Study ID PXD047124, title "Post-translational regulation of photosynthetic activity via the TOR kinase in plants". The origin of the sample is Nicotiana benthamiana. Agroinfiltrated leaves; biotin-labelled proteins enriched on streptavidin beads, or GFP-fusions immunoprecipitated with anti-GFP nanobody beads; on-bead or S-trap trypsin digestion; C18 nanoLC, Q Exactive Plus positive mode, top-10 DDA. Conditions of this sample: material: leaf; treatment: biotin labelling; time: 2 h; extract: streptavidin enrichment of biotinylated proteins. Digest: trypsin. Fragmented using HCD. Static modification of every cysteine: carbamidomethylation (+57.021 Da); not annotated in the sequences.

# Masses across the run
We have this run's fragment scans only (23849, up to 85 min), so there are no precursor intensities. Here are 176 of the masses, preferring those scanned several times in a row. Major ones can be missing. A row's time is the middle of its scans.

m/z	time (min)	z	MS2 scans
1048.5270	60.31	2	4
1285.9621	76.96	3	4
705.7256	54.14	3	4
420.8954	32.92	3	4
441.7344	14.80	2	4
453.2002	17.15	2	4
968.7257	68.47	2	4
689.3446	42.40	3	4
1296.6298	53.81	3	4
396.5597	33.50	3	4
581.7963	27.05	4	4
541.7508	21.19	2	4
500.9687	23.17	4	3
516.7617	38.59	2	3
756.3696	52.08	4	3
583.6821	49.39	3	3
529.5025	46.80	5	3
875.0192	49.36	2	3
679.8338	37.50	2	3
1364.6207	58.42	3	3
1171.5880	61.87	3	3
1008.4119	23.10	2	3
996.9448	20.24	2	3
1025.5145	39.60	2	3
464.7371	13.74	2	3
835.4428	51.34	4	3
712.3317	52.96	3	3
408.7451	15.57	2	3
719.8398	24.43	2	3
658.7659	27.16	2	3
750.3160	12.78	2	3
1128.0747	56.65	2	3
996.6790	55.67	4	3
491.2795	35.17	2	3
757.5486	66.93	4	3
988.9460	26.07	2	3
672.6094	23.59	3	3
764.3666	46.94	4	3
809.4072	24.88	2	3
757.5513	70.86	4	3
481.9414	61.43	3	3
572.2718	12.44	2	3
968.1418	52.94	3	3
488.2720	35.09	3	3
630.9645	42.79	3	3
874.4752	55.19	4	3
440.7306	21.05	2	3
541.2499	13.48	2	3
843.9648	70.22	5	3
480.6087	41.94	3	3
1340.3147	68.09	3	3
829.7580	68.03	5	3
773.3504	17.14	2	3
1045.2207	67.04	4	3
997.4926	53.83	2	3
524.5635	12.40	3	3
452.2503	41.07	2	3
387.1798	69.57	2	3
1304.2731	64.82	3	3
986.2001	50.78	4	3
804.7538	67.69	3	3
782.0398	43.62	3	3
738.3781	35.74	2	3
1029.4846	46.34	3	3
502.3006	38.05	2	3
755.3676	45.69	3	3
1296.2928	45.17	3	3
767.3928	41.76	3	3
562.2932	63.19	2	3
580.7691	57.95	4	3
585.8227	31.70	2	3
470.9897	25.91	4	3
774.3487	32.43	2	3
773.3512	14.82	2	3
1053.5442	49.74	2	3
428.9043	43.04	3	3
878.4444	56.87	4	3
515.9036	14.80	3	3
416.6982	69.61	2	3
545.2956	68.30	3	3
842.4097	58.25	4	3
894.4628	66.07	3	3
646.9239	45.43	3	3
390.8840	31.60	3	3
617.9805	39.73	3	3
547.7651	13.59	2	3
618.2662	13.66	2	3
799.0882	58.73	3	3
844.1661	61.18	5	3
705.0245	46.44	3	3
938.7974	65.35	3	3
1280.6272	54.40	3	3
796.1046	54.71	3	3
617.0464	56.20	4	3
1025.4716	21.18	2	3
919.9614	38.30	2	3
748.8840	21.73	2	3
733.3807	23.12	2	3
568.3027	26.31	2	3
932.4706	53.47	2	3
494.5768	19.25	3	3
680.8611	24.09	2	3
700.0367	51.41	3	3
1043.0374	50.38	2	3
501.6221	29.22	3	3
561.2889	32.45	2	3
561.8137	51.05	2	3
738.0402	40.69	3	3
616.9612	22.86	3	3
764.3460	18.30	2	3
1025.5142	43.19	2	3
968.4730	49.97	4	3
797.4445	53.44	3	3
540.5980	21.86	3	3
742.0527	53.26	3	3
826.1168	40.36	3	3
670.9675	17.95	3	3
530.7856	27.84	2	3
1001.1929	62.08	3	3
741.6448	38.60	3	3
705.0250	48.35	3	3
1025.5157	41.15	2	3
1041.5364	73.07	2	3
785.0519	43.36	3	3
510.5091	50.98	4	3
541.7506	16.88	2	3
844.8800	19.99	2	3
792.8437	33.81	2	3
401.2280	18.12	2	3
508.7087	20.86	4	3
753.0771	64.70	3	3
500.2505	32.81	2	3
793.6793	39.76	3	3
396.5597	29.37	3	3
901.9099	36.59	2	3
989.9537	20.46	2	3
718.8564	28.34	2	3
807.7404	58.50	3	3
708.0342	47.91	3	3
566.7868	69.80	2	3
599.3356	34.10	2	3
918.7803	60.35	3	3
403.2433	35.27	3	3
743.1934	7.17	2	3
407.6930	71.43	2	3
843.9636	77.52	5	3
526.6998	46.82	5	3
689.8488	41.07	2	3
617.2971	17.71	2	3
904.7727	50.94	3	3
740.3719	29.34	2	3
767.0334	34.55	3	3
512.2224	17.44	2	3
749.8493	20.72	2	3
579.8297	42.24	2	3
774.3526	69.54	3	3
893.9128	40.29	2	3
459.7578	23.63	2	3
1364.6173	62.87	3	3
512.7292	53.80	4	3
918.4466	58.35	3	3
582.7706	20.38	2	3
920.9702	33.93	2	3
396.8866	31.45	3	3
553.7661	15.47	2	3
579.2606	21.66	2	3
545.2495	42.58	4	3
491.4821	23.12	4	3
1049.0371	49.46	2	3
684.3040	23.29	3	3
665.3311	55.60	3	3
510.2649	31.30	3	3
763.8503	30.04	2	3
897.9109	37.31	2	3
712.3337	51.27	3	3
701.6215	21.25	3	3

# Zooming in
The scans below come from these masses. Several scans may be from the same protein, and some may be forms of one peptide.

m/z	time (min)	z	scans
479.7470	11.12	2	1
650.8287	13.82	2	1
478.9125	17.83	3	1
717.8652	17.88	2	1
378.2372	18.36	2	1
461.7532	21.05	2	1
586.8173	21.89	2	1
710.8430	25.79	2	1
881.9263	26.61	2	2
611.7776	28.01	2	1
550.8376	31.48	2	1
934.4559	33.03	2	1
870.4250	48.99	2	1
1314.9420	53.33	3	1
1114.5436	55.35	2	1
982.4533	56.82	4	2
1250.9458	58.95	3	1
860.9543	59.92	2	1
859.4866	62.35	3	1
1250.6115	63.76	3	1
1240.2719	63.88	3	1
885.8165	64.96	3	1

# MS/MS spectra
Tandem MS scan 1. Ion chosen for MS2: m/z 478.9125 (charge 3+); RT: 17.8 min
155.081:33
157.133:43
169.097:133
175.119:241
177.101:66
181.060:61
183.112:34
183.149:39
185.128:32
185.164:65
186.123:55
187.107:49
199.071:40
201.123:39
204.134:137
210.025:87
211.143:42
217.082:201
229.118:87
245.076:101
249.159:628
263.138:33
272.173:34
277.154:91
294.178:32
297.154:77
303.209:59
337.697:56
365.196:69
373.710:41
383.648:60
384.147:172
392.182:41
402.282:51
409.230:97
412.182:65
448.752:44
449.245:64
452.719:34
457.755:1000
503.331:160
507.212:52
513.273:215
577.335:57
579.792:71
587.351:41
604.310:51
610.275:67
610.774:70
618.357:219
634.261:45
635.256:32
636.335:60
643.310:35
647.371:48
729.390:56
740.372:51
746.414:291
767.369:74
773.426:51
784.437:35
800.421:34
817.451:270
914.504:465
Proposed peptides:
1) YLDEPAQDTVKR | confident
Source protein: Guanosine nucleotide diphosphate dissociation inhibitor (LOC104210726, A0A1U7UZ28, Nicotiana sylvestris)
Identified fragments:
155.081:33 none
157.133:43 none
169.097:133 int PA
175.119:241 y1
177.101:66 none
181.060:61 none
183.112:34 int TV-18
183.149:39 none
185.128:32 none
185.164:65 none
186.123:55 none
187.107:49 none
199.071:40 int DT-18
201.123:39 int TV
204.134:137 none
210.025:87 none
211.143:42 none
217.082:201 int DT
229.118:87 int LD
245.076:101 int DE
249.159:628 a2
263.138:33 none
272.173:34 none
277.154:91 b2
294.178:32 none
297.154:77 int PAQ
303.209:59 none
337.697:56 none
365.196:69 y6-17^2+
373.710:41 y6^2+
383.648:60 none
384.147:172 none
392.182:41 b3
402.282:51 y3
409.230:97 y7^2+
412.182:65 int PAQD
448.752:44 y8-18^2+
449.245:64 y8-17^2+
452.719:34 none
457.755:1000 y8^2+
503.331:160 y4
507.212:52 none
513.273:215 y9-18^2+
577.335:57 none
579.792:71 y10^2+
587.351:41 none
604.310:51 none
610.275:67 none
610.774:70 none
618.357:219 y5
634.261:45 none
635.256:32 none
636.335:60 y11^2+
643.310:35 none
647.371:48 none
729.390:56 y6-17
740.372:51 none
746.414:291 y6
767.369:74 none
773.426:51 none
784.437:35 none
800.421:34 y7-17
817.451:270 y7
914.504:465 y8

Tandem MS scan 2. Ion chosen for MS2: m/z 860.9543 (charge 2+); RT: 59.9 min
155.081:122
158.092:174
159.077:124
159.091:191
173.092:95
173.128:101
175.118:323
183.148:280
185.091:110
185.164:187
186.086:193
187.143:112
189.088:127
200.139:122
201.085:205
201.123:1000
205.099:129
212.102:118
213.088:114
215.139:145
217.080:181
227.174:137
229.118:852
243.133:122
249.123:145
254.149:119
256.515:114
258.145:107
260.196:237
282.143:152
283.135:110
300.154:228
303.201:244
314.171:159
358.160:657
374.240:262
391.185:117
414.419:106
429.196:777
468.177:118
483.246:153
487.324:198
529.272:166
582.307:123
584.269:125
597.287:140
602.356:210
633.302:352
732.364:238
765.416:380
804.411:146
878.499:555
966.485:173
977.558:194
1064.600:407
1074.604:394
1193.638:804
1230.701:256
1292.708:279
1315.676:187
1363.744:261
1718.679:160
Proposed peptides:
1) DLEAVESVLYDIAGVK | confident
Source protein: Hexokinase-2, chloroplastic (HXK2, Q6Q8A5, Nicotiana tabacum)
Identified fragments:
155.081:122 none
158.092:174 none
159.077:124 none
159.091:191 none
173.092:95 int EA-28
173.128:101 none
175.118:323 none
183.148:280 none
185.091:110 none
185.164:187 none
186.086:193 none
187.143:112 none
189.088:127 int ES-28
200.139:122 none
201.085:205 int EA
201.123:1000 a2
205.099:129 none
212.102:118 none
213.088:114 none
215.139:145 int LE-28
217.080:181 int ES
227.174:137 none
229.118:852 b2
243.133:122 int LE
249.123:145 none
254.149:119 none
256.515:114 none
258.145:107 none
260.196:237 none
282.143:152 int EAV-18
283.135:110 none
300.154:228 int EAV
303.201:244 y3
314.171:159 int LEA
358.160:657 b3
374.240:262 y4
391.185:117 none
414.419:106 none
429.196:777 b4
468.177:118 none
483.246:153 none
487.324:198 y5
529.272:166 none
582.307:123 none
584.269:125 none
597.287:140 none
602.356:210 y6
633.302:352 none
732.364:238 none
765.416:380 y7
804.411:146 none
878.499:555 y8
966.485:173 none
977.558:194 y9
1064.600:407 y10
1074.604:394 none
1193.638:804 y11
1230.701:256 none
1292.708:279 y12
1315.676:187 none
1363.744:261 y13
1718.679:160 none

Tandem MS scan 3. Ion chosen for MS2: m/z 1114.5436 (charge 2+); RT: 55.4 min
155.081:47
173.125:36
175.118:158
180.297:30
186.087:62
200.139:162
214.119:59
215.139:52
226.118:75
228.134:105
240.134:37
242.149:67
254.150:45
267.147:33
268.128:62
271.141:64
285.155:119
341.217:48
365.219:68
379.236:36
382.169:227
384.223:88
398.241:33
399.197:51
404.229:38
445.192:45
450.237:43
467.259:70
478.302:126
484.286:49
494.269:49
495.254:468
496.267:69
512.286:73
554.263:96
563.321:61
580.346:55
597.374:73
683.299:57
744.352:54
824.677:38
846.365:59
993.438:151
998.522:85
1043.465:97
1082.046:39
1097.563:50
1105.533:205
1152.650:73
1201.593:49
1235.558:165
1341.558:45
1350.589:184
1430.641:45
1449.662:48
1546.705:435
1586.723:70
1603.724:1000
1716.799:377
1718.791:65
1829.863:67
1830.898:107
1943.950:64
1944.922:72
Proposed peptides:
1) QGVNLLGPVDEIFYETYDR | confident
Source protein: Guanosine nucleotide diphosphate dissociation inhibitor (LOC104210726, A0A1U7UZ28, Nicotiana sylvestris)
Identified fragments:
155.081:47 int GP
173.125:36 none
175.118:158 y1
180.297:30 none
186.087:62 b2
200.139:162 int NL-28
214.119:59 int VN
215.139:52 none
226.118:75 none
228.134:105 int NL
240.134:37 none
242.149:67 none
254.150:45 int GPV
267.147:33 b3-18
268.128:62 b3-17
271.141:64 int GVN
285.155:119 b3
341.217:48 int NLL
365.219:68 none
379.236:36 none
382.169:227 b4-17
384.223:88 int GVNL
398.241:33 int NLLG
399.197:51 b4
404.229:38 none
445.192:45 none
450.237:43 none
467.259:70 none
478.302:126 none
484.286:49 a5
494.269:49 b5-18
495.254:468 b5-17
496.267:69 none
512.286:73 b5
554.263:96 y4
563.321:61 none
580.346:55 none
597.374:73 none
683.299:57 y5
744.352:54 none
824.677:38 none
846.365:59 y6
993.438:151 y7
998.522:85 none
1043.465:97 none
1082.046:39 none
1097.563:50 none
1105.533:205 prec-18^2+
1152.650:73 none
1201.593:49 none
1235.558:165 y9
1341.558:45 none
1350.589:184 y10
1430.641:45 none
1449.662:48 y11
1546.705:435 y12
1586.723:70 y13-17
1603.724:1000 y13
1716.799:377 y14
1718.791:65 none
1829.863:67 y15
1830.898:107 none
1943.950:64 y16
1944.922:72 none

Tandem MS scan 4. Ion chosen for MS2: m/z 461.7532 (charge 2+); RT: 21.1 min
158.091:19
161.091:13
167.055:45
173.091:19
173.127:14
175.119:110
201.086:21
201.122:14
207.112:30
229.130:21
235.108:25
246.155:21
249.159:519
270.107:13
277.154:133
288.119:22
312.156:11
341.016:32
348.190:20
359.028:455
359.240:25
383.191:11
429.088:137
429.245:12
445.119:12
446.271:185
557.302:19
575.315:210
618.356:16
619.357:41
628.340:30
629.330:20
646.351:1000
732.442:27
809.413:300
Proposed peptides:
1) LYAESLAR | confident
Source protein: Guanosine nucleotide diphosphate dissociation inhibitor (LOC104210726, A0A1U7UZ28, Nicotiana sylvestris)
Identified fragments:
158.091:19 y1-17
161.091:13 none
167.055:45 none
173.091:19 int AE-28
173.127:14 int SL-28
175.119:110 y1
201.086:21 int AE
201.122:14 int SL
207.112:30 int YA-28
229.130:21 y2-17
235.108:25 int YA
246.155:21 y2
249.159:519 a2
270.107:13 int AES-18
277.154:133 b2
288.119:22 int AES
312.156:11 none
341.016:32 none
348.190:20 b3
359.028:455 none
359.240:25 y3
383.191:11 none
429.088:137 none
429.245:12 y4-17
445.119:12 none
446.271:185 y4
557.302:19 y5-18
575.315:210 y5
618.356:16 none
619.357:41 none
628.340:30 y6-18
629.330:20 y6-17
646.351:1000 y6
732.442:27 none
809.413:300 y7

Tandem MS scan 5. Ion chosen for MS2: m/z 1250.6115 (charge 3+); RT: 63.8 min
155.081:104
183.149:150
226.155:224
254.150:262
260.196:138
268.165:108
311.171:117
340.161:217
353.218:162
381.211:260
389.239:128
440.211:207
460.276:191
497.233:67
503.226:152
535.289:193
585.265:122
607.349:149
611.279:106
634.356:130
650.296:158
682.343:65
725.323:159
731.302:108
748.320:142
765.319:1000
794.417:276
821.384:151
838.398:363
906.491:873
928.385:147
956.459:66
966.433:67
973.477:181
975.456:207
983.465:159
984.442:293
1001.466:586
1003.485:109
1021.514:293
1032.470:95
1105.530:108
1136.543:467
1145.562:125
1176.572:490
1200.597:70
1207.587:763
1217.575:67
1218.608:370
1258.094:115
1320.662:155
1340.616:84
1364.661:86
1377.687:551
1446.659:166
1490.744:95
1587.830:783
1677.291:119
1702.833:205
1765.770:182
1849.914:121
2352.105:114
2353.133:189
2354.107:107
Proposed peptides:
1) INGLPGVGEGNNLYPGGQYFDPLGLADDPTTFAELK | fairly confident
Source protein: Chlorophyll a-b binding protein, chloroplastic (LOC104242912, A0A1U7XZL5, Nicotiana sylvestris)
Identified fragments:
155.081:104 int PG
183.149:150 none
226.155:224 none
254.150:262 int PGV
260.196:138 y2
268.165:108 int GLP
311.171:117 int PGVG
340.161:217 int PGGQ
353.218:162 none
381.211:260 b4-17
389.239:128 y3
440.211:207 int PGVGE
460.276:191 y4
497.233:67 int PGVGEG
503.226:152 int PGGQY
535.289:193 b6-17
585.265:122 none
607.349:149 y5
611.279:106 none
634.356:130 b7-17
650.296:158 int PGGQYF
682.343:65 none
725.323:159 none
731.302:108 none
748.320:142 none
765.319:1000 none
794.417:276 y15^2+
821.384:151 none
838.398:363 none
906.491:873 y8
928.385:147 none
956.459:66 none
966.433:67 none
973.477:181 none
975.456:207 none
983.465:159 none
984.442:293 none
1001.466:586 none
1003.485:109 none
1021.514:293 y9
1032.470:95 none
1105.530:108 b12-17
1136.543:467 y10
1145.562:125 none
1176.572:490 y22^2+
1200.597:70 none
1207.587:763 y11
1217.575:67 none
1218.608:370 b13-17
1258.094:115 y23^2+
1320.662:155 y12
1340.616:84 none
1364.661:86 none
1377.687:551 y13
1446.659:166 none
1490.744:95 none
1587.830:783 y15
1677.291:119 none
1702.833:205 y16
1765.770:182 none
1849.914:121 y17
2352.105:114 y22
2353.133:189 none
2354.107:107 none

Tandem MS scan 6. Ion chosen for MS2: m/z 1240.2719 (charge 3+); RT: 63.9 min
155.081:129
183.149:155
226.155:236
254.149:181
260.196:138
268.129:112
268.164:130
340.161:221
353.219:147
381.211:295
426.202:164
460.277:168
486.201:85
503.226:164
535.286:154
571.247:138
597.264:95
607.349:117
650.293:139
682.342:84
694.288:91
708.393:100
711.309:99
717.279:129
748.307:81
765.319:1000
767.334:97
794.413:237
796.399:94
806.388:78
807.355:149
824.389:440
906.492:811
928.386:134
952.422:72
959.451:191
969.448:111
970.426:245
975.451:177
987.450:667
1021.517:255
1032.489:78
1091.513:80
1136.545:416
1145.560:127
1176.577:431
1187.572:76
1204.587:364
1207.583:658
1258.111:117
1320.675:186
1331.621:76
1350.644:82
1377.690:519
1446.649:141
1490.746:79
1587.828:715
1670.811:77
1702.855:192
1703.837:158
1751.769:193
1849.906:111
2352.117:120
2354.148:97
Proposed peptides:
1) IN(-nh3)GLPGVGDGNNLYPGGQYFDPLGLADDPTTFAELK | leaning
Source protein: a variant or close relative of Chlorophyll a-b binding protein, chloroplastic (LOC104242912, A0A1U7XZL5, Nicotiana sylvestris), if the peptide is right
Identified fragments:
155.081:129 int PG
183.149:155 none
226.155:236 none
254.149:181 int PGV
260.196:138 y2
268.129:112 b3
268.164:130 int GLP
340.161:221 int PGGQ
353.219:147 a4
381.211:295 b4
426.202:164 none
460.277:168 y4
486.201:85 none
503.226:164 int PGGQY
535.286:154 b6
571.247:138 none
597.264:95 none
607.349:117 y5
650.293:139 int PGGQYF
682.342:84 none
694.288:91 none
708.393:100 y6
711.309:99 none
717.279:129 none
748.307:81 none
765.319:1000 none
767.334:97 none
794.413:237 y15^2+
796.399:94 none
806.388:78 none
807.355:149 none
824.389:440 none
906.492:811 y8
928.386:134 none
952.422:72 none
959.451:191 b11-18
969.448:111 none
970.426:245 none
975.451:177 none
987.450:667 none
1021.517:255 y9
1032.489:78 none
1091.513:80 b12
1136.545:416 y10
1145.560:127 none
1176.577:431 y22^2+
1187.572:76 b13-17
1204.587:364 b13
1207.583:658 y11
1258.111:117 y23^2+
1320.675:186 y12
1331.621:76 none
1350.644:82 b14-17
1377.690:519 y13
1446.649:141 none
1490.746:79 none
1587.828:715 y15
1670.811:77 none
1702.855:192 y16
1703.837:158 none
1751.769:193 none
1849.906:111 y17
2352.117:120 y22
2354.148:97 none

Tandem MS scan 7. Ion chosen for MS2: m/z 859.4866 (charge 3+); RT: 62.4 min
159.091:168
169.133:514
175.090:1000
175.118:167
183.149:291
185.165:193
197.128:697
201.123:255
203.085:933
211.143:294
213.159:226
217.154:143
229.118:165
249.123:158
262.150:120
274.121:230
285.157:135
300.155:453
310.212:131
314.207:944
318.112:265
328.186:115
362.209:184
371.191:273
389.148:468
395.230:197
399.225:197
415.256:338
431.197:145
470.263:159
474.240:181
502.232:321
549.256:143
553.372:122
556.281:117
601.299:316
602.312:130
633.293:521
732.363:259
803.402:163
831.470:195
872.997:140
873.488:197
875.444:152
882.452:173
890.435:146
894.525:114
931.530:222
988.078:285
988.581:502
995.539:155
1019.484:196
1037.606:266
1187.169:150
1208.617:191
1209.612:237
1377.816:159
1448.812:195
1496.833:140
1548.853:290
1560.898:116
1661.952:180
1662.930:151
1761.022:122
Proposed peptides:
1) AMADLVLGNLEAHFLNKPLLTPVV via the M+1 peak | fairly confident
Source protein: Glyoxylate/hydroxypyruvate/pyruvate reductase 2KGR-like (LOC107815351, A0A1S4C5C0, Nicotiana tabacum)
Identified fragments:
159.091:168 none
169.133:514 none
175.090:1000 a2
175.118:167 none
183.149:291 none
185.165:193 none
197.128:697 none
201.123:255 none
203.085:933 b2
211.143:294 none
213.159:226 none
217.154:143 y2
229.118:165 none
249.123:158 none
262.150:120 none
274.121:230 b3
285.157:135 int LGN
300.155:453 int ADL
310.212:131 none
314.207:944 y3
318.112:265 int MAD
328.186:115 int DLV
362.209:184 none
371.191:273 none
389.148:468 b4
395.230:197 none
399.225:197 int ADLV
415.256:338 y4
431.197:145 int MADL
470.263:159 none
474.240:181 a5
502.232:321 b5
549.256:143 none
553.372:122 none
556.281:117 none
601.299:316 b6
602.312:130 none
633.293:521 none
732.363:259 none
803.402:163 none
831.470:195 none
872.997:140 none
873.488:197 none
875.444:152 none
882.452:173 none
890.435:146 none
894.525:114 none
931.530:222 y17^2+
988.078:285 y18^2+
988.581:502 y18^2+ isotope
995.539:155 none
1019.484:196 none
1037.606:266 y19^2+
1187.169:150 y22^2+
1208.617:191 none
1209.612:237 none
1377.816:159 y12
1448.812:195 none
1496.833:140 none
1548.853:290 none
1560.898:116 none
1661.952:180 none
1662.930:151 none
1761.022:122 none

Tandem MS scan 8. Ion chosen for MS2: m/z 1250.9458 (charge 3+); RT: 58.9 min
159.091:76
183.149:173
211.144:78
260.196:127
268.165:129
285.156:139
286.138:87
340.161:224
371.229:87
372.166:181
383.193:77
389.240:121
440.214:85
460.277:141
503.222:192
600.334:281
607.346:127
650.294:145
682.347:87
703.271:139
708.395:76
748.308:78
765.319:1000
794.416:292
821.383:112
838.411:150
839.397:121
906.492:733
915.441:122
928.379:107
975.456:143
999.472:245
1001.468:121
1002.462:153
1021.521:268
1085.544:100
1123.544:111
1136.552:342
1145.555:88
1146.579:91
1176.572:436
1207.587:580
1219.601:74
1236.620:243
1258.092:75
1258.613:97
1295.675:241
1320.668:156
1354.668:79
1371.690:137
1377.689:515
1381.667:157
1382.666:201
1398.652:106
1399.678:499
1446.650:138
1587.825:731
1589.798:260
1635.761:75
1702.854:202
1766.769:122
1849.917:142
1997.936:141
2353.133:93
Compared with scan 5, the neutral mass is about 1.00 Da heavier. The peaks in common include scan 5's y12, y13, y15, y15^2+, y16, y17, y22^2+ and y23^2+.
Proposed peptides:
1) IN(deam)GLPGVGEGNNLYPGGQYFDPLGLADDPTTFAELK | leaning
2) INGLPGVGEGN(deam)NLYPGGQYFDPLGLADDPTTFAELK | doubtful
3) INGLPGVGEGNN(deam)LYPGGQYFDPLGLADDPTTFAELK | doubtful
Positional isomers that this scan does not fully resolve.
Source protein: Chlorophyll a-b binding protein, chloroplastic (LOC104242912, A0A1U7XZL5, Nicotiana sylvestris)
Identified fragments under the best match:
159.091:76 none
183.149:173 int LP-28
211.144:78 int LP
260.196:127 y2
268.165:129 int GLP
285.156:139 none
286.138:87 b3
340.161:224 int PGGQ
371.229:87 y3-18
372.166:181 none
383.193:77 int N(deam)GLP
389.240:121 y3
440.214:85 int PGVGE
460.277:141 y4
503.222:192 int PGGQY
600.334:281 none
607.346:127 y5
650.294:145 int PGGQYF
682.347:87 none
703.271:139 none
708.395:76 y6
748.308:78 none
765.319:1000 none
794.416:292 y15^2+
821.383:112 none
838.411:150 none
839.397:121 none
906.492:733 y8
915.441:122 none
928.379:107 none
975.456:143 none
999.472:245 none
1001.468:121 none
1002.462:153 none
1021.521:268 y9
1085.544:100 none
1123.544:111 b12
1136.552:342 y10
1145.555:88 none
1146.579:91 none
1176.572:436 y22^2+
1207.587:580 y11
1219.601:74 b13-17
1236.620:243 b13
1258.092:75 y23^2+
1258.613:97 none
1295.675:241 none
1320.668:156 y12
1354.668:79 none
1371.690:137 a14
1377.689:515 y13
1381.667:157 b14-18
1382.666:201 b14-17
1398.652:106 none
1399.678:499 b14
1446.650:138 none
1587.825:731 y15
1589.798:260 none
1635.761:75 none
1702.854:202 y16
1766.769:122 none
1849.917:142 y17
1997.936:141 none
2353.133:93 none

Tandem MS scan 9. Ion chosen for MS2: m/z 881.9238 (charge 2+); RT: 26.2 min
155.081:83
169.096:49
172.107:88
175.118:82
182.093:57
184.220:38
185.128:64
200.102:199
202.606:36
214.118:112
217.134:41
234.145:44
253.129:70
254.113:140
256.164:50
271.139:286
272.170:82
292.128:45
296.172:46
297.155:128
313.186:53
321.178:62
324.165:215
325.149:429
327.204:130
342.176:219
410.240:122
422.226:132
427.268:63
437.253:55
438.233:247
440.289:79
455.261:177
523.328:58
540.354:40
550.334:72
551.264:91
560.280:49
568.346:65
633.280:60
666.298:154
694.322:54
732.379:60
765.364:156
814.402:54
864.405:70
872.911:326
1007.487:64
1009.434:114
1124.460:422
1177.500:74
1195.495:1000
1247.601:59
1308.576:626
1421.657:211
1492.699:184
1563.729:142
Proposed peptides:
1) QAAALLADEDVDETSSK | confident
Source protein: dynamin GTPase (LOC104223654, A0A1U7W067, Nicotiana sylvestris)
Identified fragments:
155.081:83 none
169.096:49 none
172.107:88 a2
175.118:82 none
182.093:57 b2-18
184.220:38 none
185.128:64 int AL
200.102:199 b2
202.606:36 none
214.118:112 int AAA
217.134:41 none
234.145:44 y2
253.129:70 b3-18
254.113:140 b3-17
256.164:50 int AAL
271.139:286 b3
272.170:82 none
292.128:45 none
296.172:46 none
297.155:128 none
313.186:53 none
321.178:62 y3
324.165:215 b4-18
325.149:429 b4-17
327.204:130 int AAAL
342.176:219 b4
410.240:122 none
422.226:132 y4
427.268:63 a5
437.253:55 b5-18
438.233:247 b5-17
440.289:79 none
455.261:177 b5
523.328:58 none
540.354:40 a6
550.334:72 b6-18
551.264:91 y5
560.280:49 none
568.346:65 b6
633.280:60 none
666.298:154 y6
694.322:54 none
732.379:60 none
765.364:156 y7
814.402:54 none
864.405:70 none
872.911:326 prec-18^2+
1007.487:64 none
1009.434:114 y9
1124.460:422 y10
1177.500:74 y11-18
1195.495:1000 y11
1247.601:59 none
1308.576:626 y12
1421.657:211 y13
1492.699:184 y14
1563.729:142 y15

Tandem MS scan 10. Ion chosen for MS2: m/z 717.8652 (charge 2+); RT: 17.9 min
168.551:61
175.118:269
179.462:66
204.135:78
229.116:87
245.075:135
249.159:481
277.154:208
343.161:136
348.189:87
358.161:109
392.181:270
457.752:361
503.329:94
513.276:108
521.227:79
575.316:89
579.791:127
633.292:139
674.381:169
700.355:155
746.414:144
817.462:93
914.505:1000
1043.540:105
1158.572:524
The same neutral mass as scan 1, at another charge and at about the same time. Shared peaks include that scan's b2, b3, y1, y4, y6, y8, y8^2+ and y10^2+.
Proposed peptides:
1) YLDEPAQDTVKR | confident
Source protein: Guanosine nucleotide diphosphate dissociation inhibitor (LOC104210726, A0A1U7UZ28, Nicotiana sylvestris)
Identified fragments:
168.551:61 none
175.118:269 y1
179.462:66 none
204.135:78 none
229.116:87 int LD
245.075:135 int DE
249.159:481 a2
277.154:208 b2
343.161:136 none
348.189:87 none
358.161:109 int LDE
392.181:270 b3
457.752:361 y8^2+
503.329:94 y4
513.276:108 y9-18^2+
521.227:79 b4
575.316:89 none
579.791:127 y10^2+
633.292:139 none
674.381:169 none
700.355:155 none
746.414:144 y6
817.462:93 none
914.505:1000 y8
1043.540:105 y9
1158.572:524 y10

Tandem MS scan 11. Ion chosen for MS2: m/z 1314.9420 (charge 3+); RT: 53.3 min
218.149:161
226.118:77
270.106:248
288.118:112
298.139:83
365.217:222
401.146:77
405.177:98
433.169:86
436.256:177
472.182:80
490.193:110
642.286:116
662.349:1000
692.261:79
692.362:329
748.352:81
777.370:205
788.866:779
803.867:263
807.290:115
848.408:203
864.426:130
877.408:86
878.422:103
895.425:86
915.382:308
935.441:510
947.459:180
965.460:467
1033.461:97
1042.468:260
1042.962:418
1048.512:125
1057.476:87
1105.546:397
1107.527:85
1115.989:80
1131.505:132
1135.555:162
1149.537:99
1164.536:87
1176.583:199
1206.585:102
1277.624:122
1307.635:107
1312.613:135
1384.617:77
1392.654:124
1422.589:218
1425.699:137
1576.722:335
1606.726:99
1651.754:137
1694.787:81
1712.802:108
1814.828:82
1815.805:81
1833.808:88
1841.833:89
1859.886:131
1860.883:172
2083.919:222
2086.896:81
Proposed peptides:
1) YLGPFSAQTPSYLTGEFPGDYGW(ox)DTAGLSADPEAFAK | leaning
Source protein: Chlorophyll a-b binding protein, chloroplastic (LOC104242912, A0A1U7XZL5, Nicotiana sylvestris), if the peptide is right
Identified fragments:
218.149:161 y2
226.118:77 none
270.106:248 int PGD
288.118:112 int TGE
298.139:83 int PEA
365.217:222 y3
401.146:77 none
405.177:98 none
433.169:86 int PGDY
436.256:177 y4
472.182:80 none
490.193:110 int W(ox)DTA
642.286:116 none
662.349:1000 y6
692.261:79 int PGDYGW(ox)
692.362:329 none
748.352:81 none
777.370:205 y7
788.866:779 y15-18^2+
803.867:263 none
807.290:115 none
848.408:203 y8
864.426:130 b8
877.408:86 none
878.422:103 none
895.425:86 none
915.382:308 none
935.441:510 y9
947.459:180 b9-18
965.460:467 b9
1033.461:97 y20-18^2+
1042.468:260 y20^2+
1042.962:418 y20^2+ isotope
1048.512:125 y10
1057.476:87 none
1105.546:397 y11
1107.527:85 none
1115.989:80 y21^2+
1131.505:132 none
1135.555:162 none
1149.537:99 b11
1164.536:87 none
1176.583:199 y12
1206.585:102 none
1277.624:122 y13
1307.635:107 none
1312.613:135 b12
1384.617:77 none
1392.654:124 y14
1422.589:218 none
1425.699:137 b13
1576.722:335 y15-18
1606.726:99 none
1651.754:137 y16
1694.787:81 b16-18
1712.802:108 b16
1814.828:82 y17
1815.805:81 none
1833.808:88 y35^2+
1841.833:89 b17-18
1859.886:131 b17
1860.883:172 b17 isotope
2083.919:222 y20
2086.896:81 none

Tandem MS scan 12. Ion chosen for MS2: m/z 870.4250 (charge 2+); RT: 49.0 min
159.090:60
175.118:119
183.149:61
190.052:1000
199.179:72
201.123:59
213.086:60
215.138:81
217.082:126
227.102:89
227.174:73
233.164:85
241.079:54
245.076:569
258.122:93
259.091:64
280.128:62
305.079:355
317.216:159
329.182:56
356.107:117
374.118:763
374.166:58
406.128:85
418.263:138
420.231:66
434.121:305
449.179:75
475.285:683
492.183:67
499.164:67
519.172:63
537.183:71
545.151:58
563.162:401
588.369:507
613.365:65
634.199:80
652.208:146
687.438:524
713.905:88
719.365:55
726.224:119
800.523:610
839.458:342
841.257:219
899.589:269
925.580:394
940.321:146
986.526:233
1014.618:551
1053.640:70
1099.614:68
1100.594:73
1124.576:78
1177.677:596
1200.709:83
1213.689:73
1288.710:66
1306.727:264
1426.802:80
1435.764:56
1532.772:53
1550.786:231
Proposed peptides:
1) (ac)-M(ox)DEEYDVIVLGTGLK | confident
Source protein: Guanosine nucleotide diphosphate dissociation inhibitor (LOC104210726, A0A1U7UZ28, Nicotiana sylvestris)
Identified fragments:
159.090:60 none
175.118:119 none
183.149:61 none
190.052:1000 b1
199.179:72 none
201.123:59 none
213.086:60 none
215.138:81 none
217.082:126 int DE-28
227.102:89 none
227.174:73 none
233.164:85 none
241.079:54 b2-64
245.076:569 int DE
258.122:93 none
259.091:64 int EE
280.128:62 none
305.079:355 b2
317.216:159 y3
329.182:56 int LGTG
356.107:117 int DEE-18
374.118:763 int DEE
374.166:58 none
406.128:85 a3
418.263:138 y4
420.231:66 none
434.121:305 b3
449.179:75 none
475.285:683 y5
492.183:67 none
499.164:67 b4-64
519.172:63 none
537.183:71 int DEEY
545.151:58 b4-18
563.162:401 b4
588.369:507 y6
613.365:65 none
634.199:80 none
652.208:146 none
687.438:524 y7
713.905:88 none
719.365:55 none
726.224:119 b5
800.523:610 y8
839.458:342 none
841.257:219 b6
899.589:269 y9
925.580:394 none
940.321:146 b7
986.526:233 none
1014.618:551 y10
1053.640:70 none
1099.614:68 none
1100.594:73 none
1124.576:78 none
1177.677:596 y11
1200.709:83 none
1213.689:73 none
1288.710:66 y12-18
1306.727:264 y12
1426.802:80 none
1435.764:56 y13
1532.772:53 y14-18
1550.786:231 y14

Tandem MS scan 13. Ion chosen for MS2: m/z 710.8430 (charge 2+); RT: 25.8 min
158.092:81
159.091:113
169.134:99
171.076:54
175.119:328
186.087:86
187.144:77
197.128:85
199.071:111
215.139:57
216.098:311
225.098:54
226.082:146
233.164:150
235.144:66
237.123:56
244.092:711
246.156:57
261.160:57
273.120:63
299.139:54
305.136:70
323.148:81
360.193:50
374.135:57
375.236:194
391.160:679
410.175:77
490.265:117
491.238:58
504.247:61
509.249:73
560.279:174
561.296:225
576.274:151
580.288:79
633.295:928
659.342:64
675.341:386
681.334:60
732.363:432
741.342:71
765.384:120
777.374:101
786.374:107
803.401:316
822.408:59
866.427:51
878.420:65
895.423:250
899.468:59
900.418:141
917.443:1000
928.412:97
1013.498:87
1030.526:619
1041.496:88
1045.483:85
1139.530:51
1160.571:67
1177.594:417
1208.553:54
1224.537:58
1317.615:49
Proposed peptides:
1) NEFLNQNADSIR | confident
Source protein: Glyoxylate/hydroxypyruvate/pyruvate reductase 2KGR-like (LOC107815351, A0A1S4C5C0, Nicotiana tabacum)
Identified fragments:
158.092:81 y1-17
159.091:113 none
169.134:99 none
171.076:54 none
175.119:328 y1
186.087:86 int NA
187.144:77 none
197.128:85 none
199.071:111 none
215.139:57 none
216.098:311 a2
225.098:54 none
226.082:146 b2-18
233.164:150 int FL-28
235.144:66 none
237.123:56 none
244.092:711 b2
246.156:57 none
261.160:57 int FL
273.120:63 none
299.139:54 none
305.136:70 none
323.148:81 none
360.193:50 none
374.135:57 b3-17
375.236:194 y3
391.160:679 b3
410.175:77 none
490.265:117 y4
491.238:58 none
504.247:61 b4
509.249:73 none
560.279:174 none
561.296:225 y5
576.274:151 none
580.288:79 none
633.295:928 none
659.342:64 none
675.341:386 y6
681.334:60 none
732.363:432 none
741.342:71 none
765.384:120 none
777.374:101 none
786.374:107 y7-17
803.401:316 y7
822.408:59 none
866.427:51 none
878.420:65 none
895.423:250 none
899.468:59 none
900.418:141 y8-17
917.443:1000 y8
928.412:97 none
1013.498:87 y9-17
1030.526:619 y9
1041.496:88 none
1045.483:85 none
1139.530:51 none
1160.571:67 y10-17
1177.594:417 y10
1208.553:54 none
1224.537:58 none
1317.615:49 none

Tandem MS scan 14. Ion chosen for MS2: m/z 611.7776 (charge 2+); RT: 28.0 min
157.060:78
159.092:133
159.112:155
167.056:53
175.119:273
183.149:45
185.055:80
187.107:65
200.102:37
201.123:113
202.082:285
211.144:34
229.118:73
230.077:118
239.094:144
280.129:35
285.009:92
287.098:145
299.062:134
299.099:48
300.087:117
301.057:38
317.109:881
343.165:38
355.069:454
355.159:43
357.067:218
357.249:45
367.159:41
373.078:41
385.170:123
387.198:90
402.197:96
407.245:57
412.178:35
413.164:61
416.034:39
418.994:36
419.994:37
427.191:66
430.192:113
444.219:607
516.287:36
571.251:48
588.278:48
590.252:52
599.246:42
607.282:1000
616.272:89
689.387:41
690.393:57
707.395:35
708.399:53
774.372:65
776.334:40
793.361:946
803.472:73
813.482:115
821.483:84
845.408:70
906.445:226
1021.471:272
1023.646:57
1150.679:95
Proposed peptides:
1) SNDLWYGPDR | confident
Source protein: a variant or close relative of Chlorophyll a-b binding protein, chloroplastic (LOC104242912, A0A1U7XZL5, Nicotiana sylvestris)
Identified fragments:
157.060:78 none
159.092:133 immonium W
159.112:155 none
167.056:53 none
175.119:273 y1
183.149:45 none
185.055:80 b2-17
187.107:65 none
200.102:37 none
201.123:113 int DL-28
202.082:285 b2
211.144:34 none
229.118:73 int DL
230.077:118 int ND
239.094:144 none
280.129:35 none
285.009:92 none
287.098:145 none
299.062:134 none
299.099:48 b3-18
300.087:117 none
301.057:38 none
317.109:881 b3
343.165:38 none
355.069:454 none
355.159:43 none
357.067:218 none
357.249:45 none
367.159:41 none
373.078:41 none
385.170:123 none
387.198:90 y3
402.197:96 a4
407.245:57 none
412.178:35 b4-18
413.164:61 b4-17
416.034:39 none
418.994:36 none
419.994:37 none
427.191:66 y4-17
430.192:113 b4
444.219:607 y4
516.287:36 none
571.251:48 none
588.278:48 a5
590.252:52 y5-17
599.246:42 b5-17
607.282:1000 y5
616.272:89 b5
689.387:41 none
690.393:57 none
707.395:35 none
708.399:53 none
774.372:65 none
776.334:40 y6-17
793.361:946 y6
803.472:73 none
813.482:115 none
821.483:84 none
845.408:70 none
906.445:226 y7
1021.471:272 y8
1023.646:57 none
1150.679:95 none

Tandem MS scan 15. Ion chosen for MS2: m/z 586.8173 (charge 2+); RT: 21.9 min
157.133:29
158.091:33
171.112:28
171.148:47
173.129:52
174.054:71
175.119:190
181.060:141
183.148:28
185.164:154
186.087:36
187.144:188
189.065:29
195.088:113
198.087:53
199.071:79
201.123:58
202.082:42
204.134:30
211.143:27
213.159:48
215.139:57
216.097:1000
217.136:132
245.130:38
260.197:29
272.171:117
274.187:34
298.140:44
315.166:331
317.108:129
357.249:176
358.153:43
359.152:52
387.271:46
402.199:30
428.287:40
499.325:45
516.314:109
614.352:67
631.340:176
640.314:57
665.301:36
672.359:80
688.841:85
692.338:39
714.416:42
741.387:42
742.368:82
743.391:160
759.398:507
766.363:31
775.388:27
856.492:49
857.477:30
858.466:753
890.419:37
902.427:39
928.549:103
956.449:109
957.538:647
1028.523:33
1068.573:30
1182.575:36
Proposed peptides:
1) SQVVQDELVR | confident
Source protein: dynamin GTPase (LOC104223654, A0A1U7W067, Nicotiana sylvestris)
Identified fragments:
157.133:29 none
158.091:33 y1-17
171.112:28 none
171.148:47 none
173.129:52 none
174.054:71 none
175.119:190 y1
181.060:141 none
183.148:28 none
185.164:154 int LV-28
186.087:36 none
187.144:188 none
189.065:29 none
195.088:113 none
198.087:53 b2-18
199.071:79 b2-17
201.123:58 none
202.082:42 none
204.134:30 none
211.143:27 none
213.159:48 int LV
215.139:57 none
216.097:1000 b2
217.136:132 none
245.130:38 none
260.197:29 none
272.171:117 none
274.187:34 y2
298.140:44 b3-17
315.166:331 b3
317.108:129 none
357.249:176 none
358.153:43 none
359.152:52 none
387.271:46 y3
402.199:30 none
428.287:40 none
499.325:45 none
516.314:109 y4
614.352:67 none
631.340:176 y5
640.314:57 none
665.301:36 none
672.359:80 none
688.841:85 none
692.338:39 none
714.416:42 none
741.387:42 y6-18
742.368:82 y6-17
743.391:160 none
759.398:507 y6
766.363:31 none
775.388:27 none
856.492:49 none
857.477:30 none
858.466:753 y7
890.419:37 none
902.427:39 none
928.549:103 none
956.449:109 none
957.538:647 y8
1028.523:33 none
1068.573:30 y9-17
1182.575:36 none

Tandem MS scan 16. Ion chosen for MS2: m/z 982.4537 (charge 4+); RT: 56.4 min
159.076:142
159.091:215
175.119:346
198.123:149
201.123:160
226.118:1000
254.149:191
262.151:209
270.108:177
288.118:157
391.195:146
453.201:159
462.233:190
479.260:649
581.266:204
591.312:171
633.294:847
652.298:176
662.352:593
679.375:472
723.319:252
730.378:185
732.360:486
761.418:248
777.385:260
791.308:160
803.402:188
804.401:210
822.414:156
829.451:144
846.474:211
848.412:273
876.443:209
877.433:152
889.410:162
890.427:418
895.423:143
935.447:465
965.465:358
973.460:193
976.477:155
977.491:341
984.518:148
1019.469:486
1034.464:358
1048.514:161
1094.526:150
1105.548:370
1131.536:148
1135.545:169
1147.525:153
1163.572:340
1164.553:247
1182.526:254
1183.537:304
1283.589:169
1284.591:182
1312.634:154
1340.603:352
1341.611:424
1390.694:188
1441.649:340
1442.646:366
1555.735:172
Proposed peptides:
1) YLGPFSAQTPSYLTGEFPGDYGWDTAGLSADPEAFAK | fairly confident
Source protein: Chlorophyll a-b binding protein, chloroplastic (LOC104242912, A0A1U7XZL5, Nicotiana sylvestris)
Identified fragments:
159.076:142 none
159.091:215 immonium W
175.119:346 none
198.123:149 none
201.123:160 y2-17
226.118:1000 none
254.149:191 none
262.151:209 none
270.108:177 int PGD
288.118:157 int TGE
391.195:146 none
453.201:159 none
462.233:190 none
479.260:649 none
581.266:204 none
591.312:171 none
633.294:847 none
652.298:176 none
662.352:593 y6
679.375:472 none
723.319:252 none
730.378:185 none
732.360:486 none
761.418:248 none
777.385:260 y7
791.308:160 none
803.402:188 none
804.401:210 none
822.414:156 none
829.451:144 none
846.474:211 none
848.412:273 y8
876.443:209 none
877.433:152 none
889.410:162 none
890.427:418 none
895.423:143 none
935.447:465 y9
965.465:358 b9
973.460:193 none
976.477:155 none
977.491:341 none
984.518:148 none
1019.469:486 none
1034.464:358 y20^2+
1048.514:161 y10
1094.526:150 none
1105.548:370 y11
1131.536:148 b11-18
1135.545:169 none
1147.525:153 none
1163.572:340 none
1164.553:247 none
1182.526:254 none
1183.537:304 none
1283.589:169 none
1284.591:182 none
1312.634:154 b12
1340.603:352 none
1341.611:424 none
1390.694:188 none
1441.649:340 none
1442.646:366 none
1555.735:172 none

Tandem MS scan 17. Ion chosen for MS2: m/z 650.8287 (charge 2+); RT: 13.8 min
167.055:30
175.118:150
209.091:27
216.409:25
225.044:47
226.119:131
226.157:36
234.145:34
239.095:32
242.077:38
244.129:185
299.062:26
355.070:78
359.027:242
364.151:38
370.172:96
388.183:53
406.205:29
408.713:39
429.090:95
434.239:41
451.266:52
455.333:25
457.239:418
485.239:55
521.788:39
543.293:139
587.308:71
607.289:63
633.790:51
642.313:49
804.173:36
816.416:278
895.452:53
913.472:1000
Proposed peptides:
1) GSDKPPAELGSSR | fairly confident
Source protein: Guanosine nucleotide diphosphate dissociation inhibitor (LOC104210726, A0A1U7UZ28, Nicotiana sylvestris)
Identified fragments:
167.055:30 none
175.118:150 y1
209.091:27 none
216.409:25 none
225.044:47 none
226.119:131 none
226.157:36 int KP
234.145:34 none
239.095:32 none
242.077:38 b3-18
244.129:185 int DK
299.062:26 none
355.070:78 none
359.027:242 none
364.151:38 none
370.172:96 b4-18
388.183:53 b4
406.205:29 y4
408.713:39 y8^2+
429.090:95 none
434.239:41 none
451.266:52 none
455.333:25 none
457.239:418 y9^2+
485.239:55 b5
521.788:39 none
543.293:139 none
587.308:71 none
607.289:63 none
633.790:51 none
642.313:49 prec-17^2+
804.173:36 none
816.416:278 y8
895.452:53 b9
913.472:1000 y9

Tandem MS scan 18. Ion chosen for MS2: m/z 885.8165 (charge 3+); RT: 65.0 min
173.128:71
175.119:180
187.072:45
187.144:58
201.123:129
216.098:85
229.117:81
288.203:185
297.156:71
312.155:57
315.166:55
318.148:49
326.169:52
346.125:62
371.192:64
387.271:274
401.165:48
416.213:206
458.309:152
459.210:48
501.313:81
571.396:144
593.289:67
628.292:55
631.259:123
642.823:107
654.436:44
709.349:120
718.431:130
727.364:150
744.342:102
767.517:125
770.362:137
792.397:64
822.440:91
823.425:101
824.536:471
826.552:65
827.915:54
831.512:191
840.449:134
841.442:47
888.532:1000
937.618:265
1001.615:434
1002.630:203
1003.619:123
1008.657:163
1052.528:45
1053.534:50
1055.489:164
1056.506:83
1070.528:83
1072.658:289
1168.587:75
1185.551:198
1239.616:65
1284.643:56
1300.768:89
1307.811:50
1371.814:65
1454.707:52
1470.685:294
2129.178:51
Proposed peptides:
1) VTNTPDVLTEDVADLAIGLM(ox)LAVLR | confident
Source protein: Glyoxylate/hydroxypyruvate/pyruvate reductase 2KGR-like (LOC107815351, A0A1S4C5C0, Nicotiana tabacum)
Identified fragments:
173.128:71 a2
175.119:180 y1
187.072:45 int AD
187.144:58 none
201.123:129 b2
216.098:85 int TN
229.117:81 int DL
288.203:185 y2
297.156:71 b3-18
312.155:57 int PDV
315.166:55 b3
318.148:49 int GLM(ox)
326.169:52 none
346.125:62 int TED
371.192:64 int ADLA
387.271:274 y3
401.165:48 int DVAD
416.213:206 b4
458.309:152 y4
459.210:48 int LTED
501.313:81 y9^2+
571.396:144 y5
593.289:67 none
628.292:55 b6
631.259:123 none
642.823:107 none
654.436:44 none
709.349:120 b7-18
718.431:130 y6
727.364:150 b7
744.342:102 none
767.517:125 y7-64
770.362:137 none
792.397:64 none
822.440:91 b8-18
823.425:101 b8-17
824.536:471 y8-64
826.552:65 none
827.915:54 none
831.512:191 y7
840.449:134 b8
841.442:47 none
888.532:1000 y8
937.618:265 y9-64
1001.615:434 y9
1002.630:203 none
1003.619:123 none
1008.657:163 y10-64
1052.528:45 b10-18
1053.534:50 b10-18 isotope
1055.489:164 none
1056.506:83 none
1070.528:83 b10
1072.658:289 y10
1168.587:75 none
1185.551:198 b11
1239.616:65 none
1284.643:56 b12
1300.768:89 y12
1307.811:50 y13-64
1371.814:65 y13
1454.707:52 none
1470.685:294 b14
2129.178:51 none

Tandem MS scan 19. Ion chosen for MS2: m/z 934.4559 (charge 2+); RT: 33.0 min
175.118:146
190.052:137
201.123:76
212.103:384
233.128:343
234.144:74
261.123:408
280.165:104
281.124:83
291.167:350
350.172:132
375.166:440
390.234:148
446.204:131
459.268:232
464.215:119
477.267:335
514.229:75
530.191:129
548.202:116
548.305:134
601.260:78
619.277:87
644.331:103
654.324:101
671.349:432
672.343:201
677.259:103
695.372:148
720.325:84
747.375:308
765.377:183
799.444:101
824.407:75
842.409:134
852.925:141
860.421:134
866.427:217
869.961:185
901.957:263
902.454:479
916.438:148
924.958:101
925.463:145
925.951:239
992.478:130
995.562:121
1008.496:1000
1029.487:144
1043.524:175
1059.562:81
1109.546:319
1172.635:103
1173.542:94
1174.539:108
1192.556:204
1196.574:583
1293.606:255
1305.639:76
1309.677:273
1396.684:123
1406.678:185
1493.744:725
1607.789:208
Proposed peptides:
1) YPNPSLSTPSEFASVGSK | confident
Source protein: Glutathione S-transferase DHAR2 (LOC104227810, A0A1U7WUT2, Nicotiana sylvestris)
Identified fragments:
175.118:146 none
190.052:137 none
201.123:76 int SL
212.103:384 int PN
233.128:343 a2
234.144:74 y2
261.123:408 b2
280.165:104 none
281.124:83 none
291.167:350 y3
350.172:132 none
375.166:440 b3
390.234:148 y4
446.204:131 none
459.268:232 none
464.215:119 none
477.267:335 y5
514.229:75 none
530.191:129 none
548.202:116 none
548.305:134 y6
601.260:78 none
619.277:87 none
644.331:103 none
654.324:101 b6-18
671.349:432 none
672.343:201 b6
677.259:103 none
695.372:148 y7
720.325:84 none
747.375:308 y15^2+
765.377:183 none
799.444:101 none
824.407:75 y8
842.409:134 b8-18
852.925:141 y17^2+
860.421:134 b8
866.427:217 none
869.961:185 none
901.957:263 none
902.454:479 none
916.438:148 none
924.958:101 none
925.463:145 prec-18^2+
925.951:239 prec-17^2+
992.478:130 none
995.562:121 none
1008.496:1000 y10
1029.487:144 none
1043.524:175 none
1059.562:81 none
1109.546:319 y11
1172.635:103 none
1173.542:94 b11
1174.539:108 b11 isotope
1192.556:204 none
1196.574:583 y12
1293.606:255 none
1305.639:76 none
1309.677:273 y13
1396.684:123 y14
1406.678:185 none
1493.744:725 y15
1607.789:208 y16

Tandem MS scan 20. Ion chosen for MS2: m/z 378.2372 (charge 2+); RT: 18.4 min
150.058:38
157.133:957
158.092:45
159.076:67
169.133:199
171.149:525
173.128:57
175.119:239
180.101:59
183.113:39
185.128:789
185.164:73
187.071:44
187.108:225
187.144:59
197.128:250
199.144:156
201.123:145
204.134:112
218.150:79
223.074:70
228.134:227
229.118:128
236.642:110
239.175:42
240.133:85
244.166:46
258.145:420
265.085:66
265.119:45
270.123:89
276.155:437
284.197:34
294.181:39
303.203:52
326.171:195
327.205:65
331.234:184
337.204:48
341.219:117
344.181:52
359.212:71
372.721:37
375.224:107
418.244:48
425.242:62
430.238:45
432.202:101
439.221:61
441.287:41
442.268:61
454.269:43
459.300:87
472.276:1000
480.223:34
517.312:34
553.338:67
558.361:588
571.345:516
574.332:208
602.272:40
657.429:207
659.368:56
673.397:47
Proposed peptides:
1) ALVPVEK | fairly confident
Source protein: Remorin-like (LOC104221604, A0A1U7W1A6, Nicotiana sylvestris)
Identified fragments:
150.058:38 none
157.133:957 a2
158.092:45 none
159.076:67 none
169.133:199 int VP-28
171.149:525 none
173.128:57 none
175.119:239 none
180.101:59 none
183.113:39 none
185.128:789 b2
185.164:73 none
187.071:44 none
187.108:225 none
187.144:59 none
197.128:250 int VP
199.144:156 none
201.123:145 int VE-28
204.134:112 none
218.150:79 none
223.074:70 none
228.134:227 none
229.118:128 int VE
236.642:110 y4^2+
239.175:42 none
240.133:85 none
244.166:46 none
258.145:420 y2-18
265.085:66 none
265.119:45 none
270.123:89 none
276.155:437 y2
284.197:34 b3
294.181:39 none
303.203:52 none
326.171:195 int PVE
327.205:65 none
331.234:184 none
337.204:48 none
341.219:117 none
344.181:52 none
359.212:71 none
372.721:37 none
375.224:107 y3
418.244:48 none
425.242:62 int VPVE
430.238:45 none
432.202:101 none
439.221:61 none
441.287:41 none
442.268:61 none
454.269:43 y4-18
459.300:87 none
472.276:1000 y4
480.223:34 none
517.312:34 none
553.338:67 y5-18
558.361:588 none
571.345:516 y5
574.332:208 none
602.272:40 none
657.429:207 none
659.368:56 none
673.397:47 none

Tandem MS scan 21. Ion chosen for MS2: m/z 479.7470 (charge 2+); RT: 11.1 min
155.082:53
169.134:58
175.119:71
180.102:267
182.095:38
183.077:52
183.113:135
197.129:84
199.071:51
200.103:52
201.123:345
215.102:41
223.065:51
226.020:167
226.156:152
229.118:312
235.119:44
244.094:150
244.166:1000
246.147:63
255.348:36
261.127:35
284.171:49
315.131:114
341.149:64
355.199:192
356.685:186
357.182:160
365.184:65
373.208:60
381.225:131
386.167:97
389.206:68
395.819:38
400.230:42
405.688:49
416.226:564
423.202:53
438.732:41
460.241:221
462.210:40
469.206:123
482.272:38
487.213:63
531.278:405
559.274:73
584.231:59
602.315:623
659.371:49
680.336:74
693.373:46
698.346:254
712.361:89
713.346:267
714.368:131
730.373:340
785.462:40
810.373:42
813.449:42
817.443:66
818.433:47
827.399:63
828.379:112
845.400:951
Proposed peptides:
1) IDQAASEPK | confident
Source protein: dynamin GTPase (LOC104223654, A0A1U7W067, Nicotiana sylvestris)
Identified fragments:
155.082:53 none
169.134:58 none
175.119:71 none
180.102:267 none
182.095:38 none
183.077:52 none
183.113:135 none
197.129:84 none
199.071:51 none
200.103:52 int QA
201.123:345 a2
215.102:41 none
223.065:51 none
226.020:167 none
226.156:152 y2-18
229.118:312 b2
235.119:44 none
244.094:150 int DQ
244.166:1000 y2
246.147:63 none
255.348:36 none
261.127:35 none
284.171:49 none
315.131:114 int DQA
341.149:64 none
355.199:192 y3-18
356.685:186 y7-18^2+
357.182:160 none
365.184:65 none
373.208:60 y3
381.225:131 none
386.167:97 int DQAA
389.206:68 none
395.819:38 none
400.230:42 none
405.688:49 none
416.226:564 none
423.202:53 y8^2+
438.732:41 none
460.241:221 y4
462.210:40 none
469.206:123 none
482.272:38 none
487.213:63 none
531.278:405 y5
559.274:73 none
584.231:59 none
602.315:623 y6
659.371:49 none
680.336:74 none
693.373:46 none
698.346:254 none
712.361:89 y7-18
713.346:267 y7-17
714.368:131 none
730.373:340 y7
785.462:40 none
810.373:42 none
813.449:42 none
817.443:66 none
818.433:47 none
827.399:63 none
828.379:112 y8-17
845.400:951 y8

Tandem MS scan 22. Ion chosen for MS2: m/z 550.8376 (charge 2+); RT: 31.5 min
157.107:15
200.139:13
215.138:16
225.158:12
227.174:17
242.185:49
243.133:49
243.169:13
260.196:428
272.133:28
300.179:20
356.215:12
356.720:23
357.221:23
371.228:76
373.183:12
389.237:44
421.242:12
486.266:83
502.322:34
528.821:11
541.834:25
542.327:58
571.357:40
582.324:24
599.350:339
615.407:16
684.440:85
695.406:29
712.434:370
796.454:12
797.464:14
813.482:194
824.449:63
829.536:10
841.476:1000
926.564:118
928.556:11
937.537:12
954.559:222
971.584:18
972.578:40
Proposed peptides:
1) LSRELLELK | leaning
Identified fragments:
157.107:15 none
200.139:13 none
215.138:16 int EL-28
225.158:12 none
227.174:17 int LL
242.185:49 y2-18
243.133:49 int EL
243.169:13 y2-17
260.196:428 y2
272.133:28 none
300.179:20 b5^2+
356.215:12 int ELL
356.720:23 b6^2+
357.221:23 b3
371.228:76 y3-18
373.183:12 int SRE
389.237:44 y3
421.242:12 b7^2+
486.266:83 b4
502.322:34 y4
528.821:11 none
541.834:25 prec-18^2+
542.327:58 prec-17^2+
571.357:40 a5
582.324:24 b5-17
599.350:339 b5
615.407:16 y5
684.440:85 a6
695.406:29 b6-17
712.434:370 b6
796.454:12 none
797.464:14 none
813.482:194 a7
824.449:63 b7-17
829.536:10 none
841.476:1000 b7
926.564:118 a8
928.556:11 none
937.537:12 b8-17
954.559:222 b8
971.584:18 none
972.578:40 none

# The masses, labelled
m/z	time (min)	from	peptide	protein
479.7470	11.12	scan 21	IDQAASEPK	dynamin GTPase (A0A1U7W067)
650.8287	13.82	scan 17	GSDKPPAELGSSR	Guanosine nucleotide diphosphate dissociation inhibitor (A0A1U7UZ28)
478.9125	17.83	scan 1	YLDEPAQDTVKR	Guanosine nucleotide diphosphate dissociation inhibitor (A0A1U7UZ28)
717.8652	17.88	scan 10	YLDEPAQDTVKR	Guanosine nucleotide diphosphate dissociation inhibitor (A0A1U7UZ28)
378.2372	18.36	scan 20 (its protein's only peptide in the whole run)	ALVPVEK	Remorin-like (A0A1U7W1A6) (rests on one peptide)
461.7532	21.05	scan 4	LYAESLAR	Guanosine nucleotide diphosphate dissociation inhibitor (A0A1U7UZ28)
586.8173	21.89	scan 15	SQVVQDELVR	dynamin GTPase (A0A1U7W067)
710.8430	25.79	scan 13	NEFLNQNADSIR	Glyoxylate/hydroxypyruvate/pyruvate reductase 2KGR-like (A0A1S4C5C0)
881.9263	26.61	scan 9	QAAALLADEDVDETSSK	dynamin GTPase (A0A1U7W067)
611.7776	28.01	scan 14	SNDLWYGPDR	a variant or close relative of Chlorophyll a-b binding protein, chloroplastic (A0A1U7XZL5)
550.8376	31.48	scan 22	LSRELLELK (uncertain)	-
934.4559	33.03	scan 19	YPNPSLSTPSEFASVGSK	Glutathione S-transferase DHAR2 (A0A1U7WUT2)
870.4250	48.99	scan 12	(ac)-M(ox)DEEYDVIVLGTGLK	Guanosine nucleotide diphosphate dissociation inhibitor (A0A1U7UZ28)
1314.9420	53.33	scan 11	YLGPFSAQTPSYLTGEFPGDYGW(ox)DTAGLSADPEAFAK (uncertain)	Chlorophyll a-b binding protein, chloroplastic (A0A1U7XZL5), if the peptide is right
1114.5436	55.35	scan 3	QGVNLLGPVDEIFYETYDR	Guanosine nucleotide diphosphate dissociation inhibitor (A0A1U7UZ28)
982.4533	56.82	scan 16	YLGPFSAQTPSYLTGEFPGDYGWDTAGLSADPEAFAK	Chlorophyll a-b binding protein, chloroplastic (A0A1U7XZL5)
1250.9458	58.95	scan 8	IN(deam)GLPGVGEGNNLYPGGQYFDPLGLADDPTTFAELK (site uncertain)	Chlorophyll a-b binding protein, chloroplastic (A0A1U7XZL5)
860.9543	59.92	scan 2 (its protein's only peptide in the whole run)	DLEAVESVLYDIAGVK	HXK2 (rests on one peptide)
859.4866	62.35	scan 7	AMADLVLGNLEAHFLNKPLLTPVV via the M+1 peak	Glyoxylate/hydroxypyruvate/pyruvate reductase 2KGR-like (A0A1S4C5C0)
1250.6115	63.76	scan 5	INGLPGVGEGNNLYPGGQYFDPLGLADDPTTFAELK	Chlorophyll a-b binding protein, chloroplastic (A0A1U7XZL5)
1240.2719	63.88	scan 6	IN(-nh3)GLPGVGDGNNLYPGGQYFDPLGLADDPTTFAELK (uncertain)	a variant or close relative of Chlorophyll a-b binding protein, chloroplastic (A0A1U7XZL5), if the peptide is right
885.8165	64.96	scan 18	VTNTPDVLTEDVADLAIGLM(ox)LAVLR	Glyoxylate/hydroxypyruvate/pyruvate reductase 2KGR-like (A0A1S4C5C0)

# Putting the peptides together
- Scans 1, 3, 4, 10, 12 and 17: 5 peptides of Guanosine nucleotide diphosphate dissociation inhibitor (LOC104210726, A0A1U7UZ28, Nicotiana sylvestris). These scans cover residues 1-15, 57-69, 196-207, 210-217 and 369-387 of its 444 residues.
- Scans 5, 8, 14 and 16: 3 peptides of Chlorophyll a-b binding protein, chloroplastic (LOC104242912, A0A1U7XZL5, Nicotiana sylvestris) or of its close relatives. Scans 6 and 11 may belong here too.
- Scans 7, 13 and 18: 3 peptides of Glyoxylate/hydroxypyruvate/pyruvate reductase 2KGR-like (LOC107815351, A0A1S4C5C0, Nicotiana tabacum). These scans cover residues 36-47, 93-117 and 290-313 of its 313 residues.
- Scans 9, 15 and 21: 3 peptides of dynamin GTPase (LOC104223654, A0A1U7W067, Nicotiana sylvestris). These scans cover residues 16-32, 203-211 and 312-321 of its 916 residues.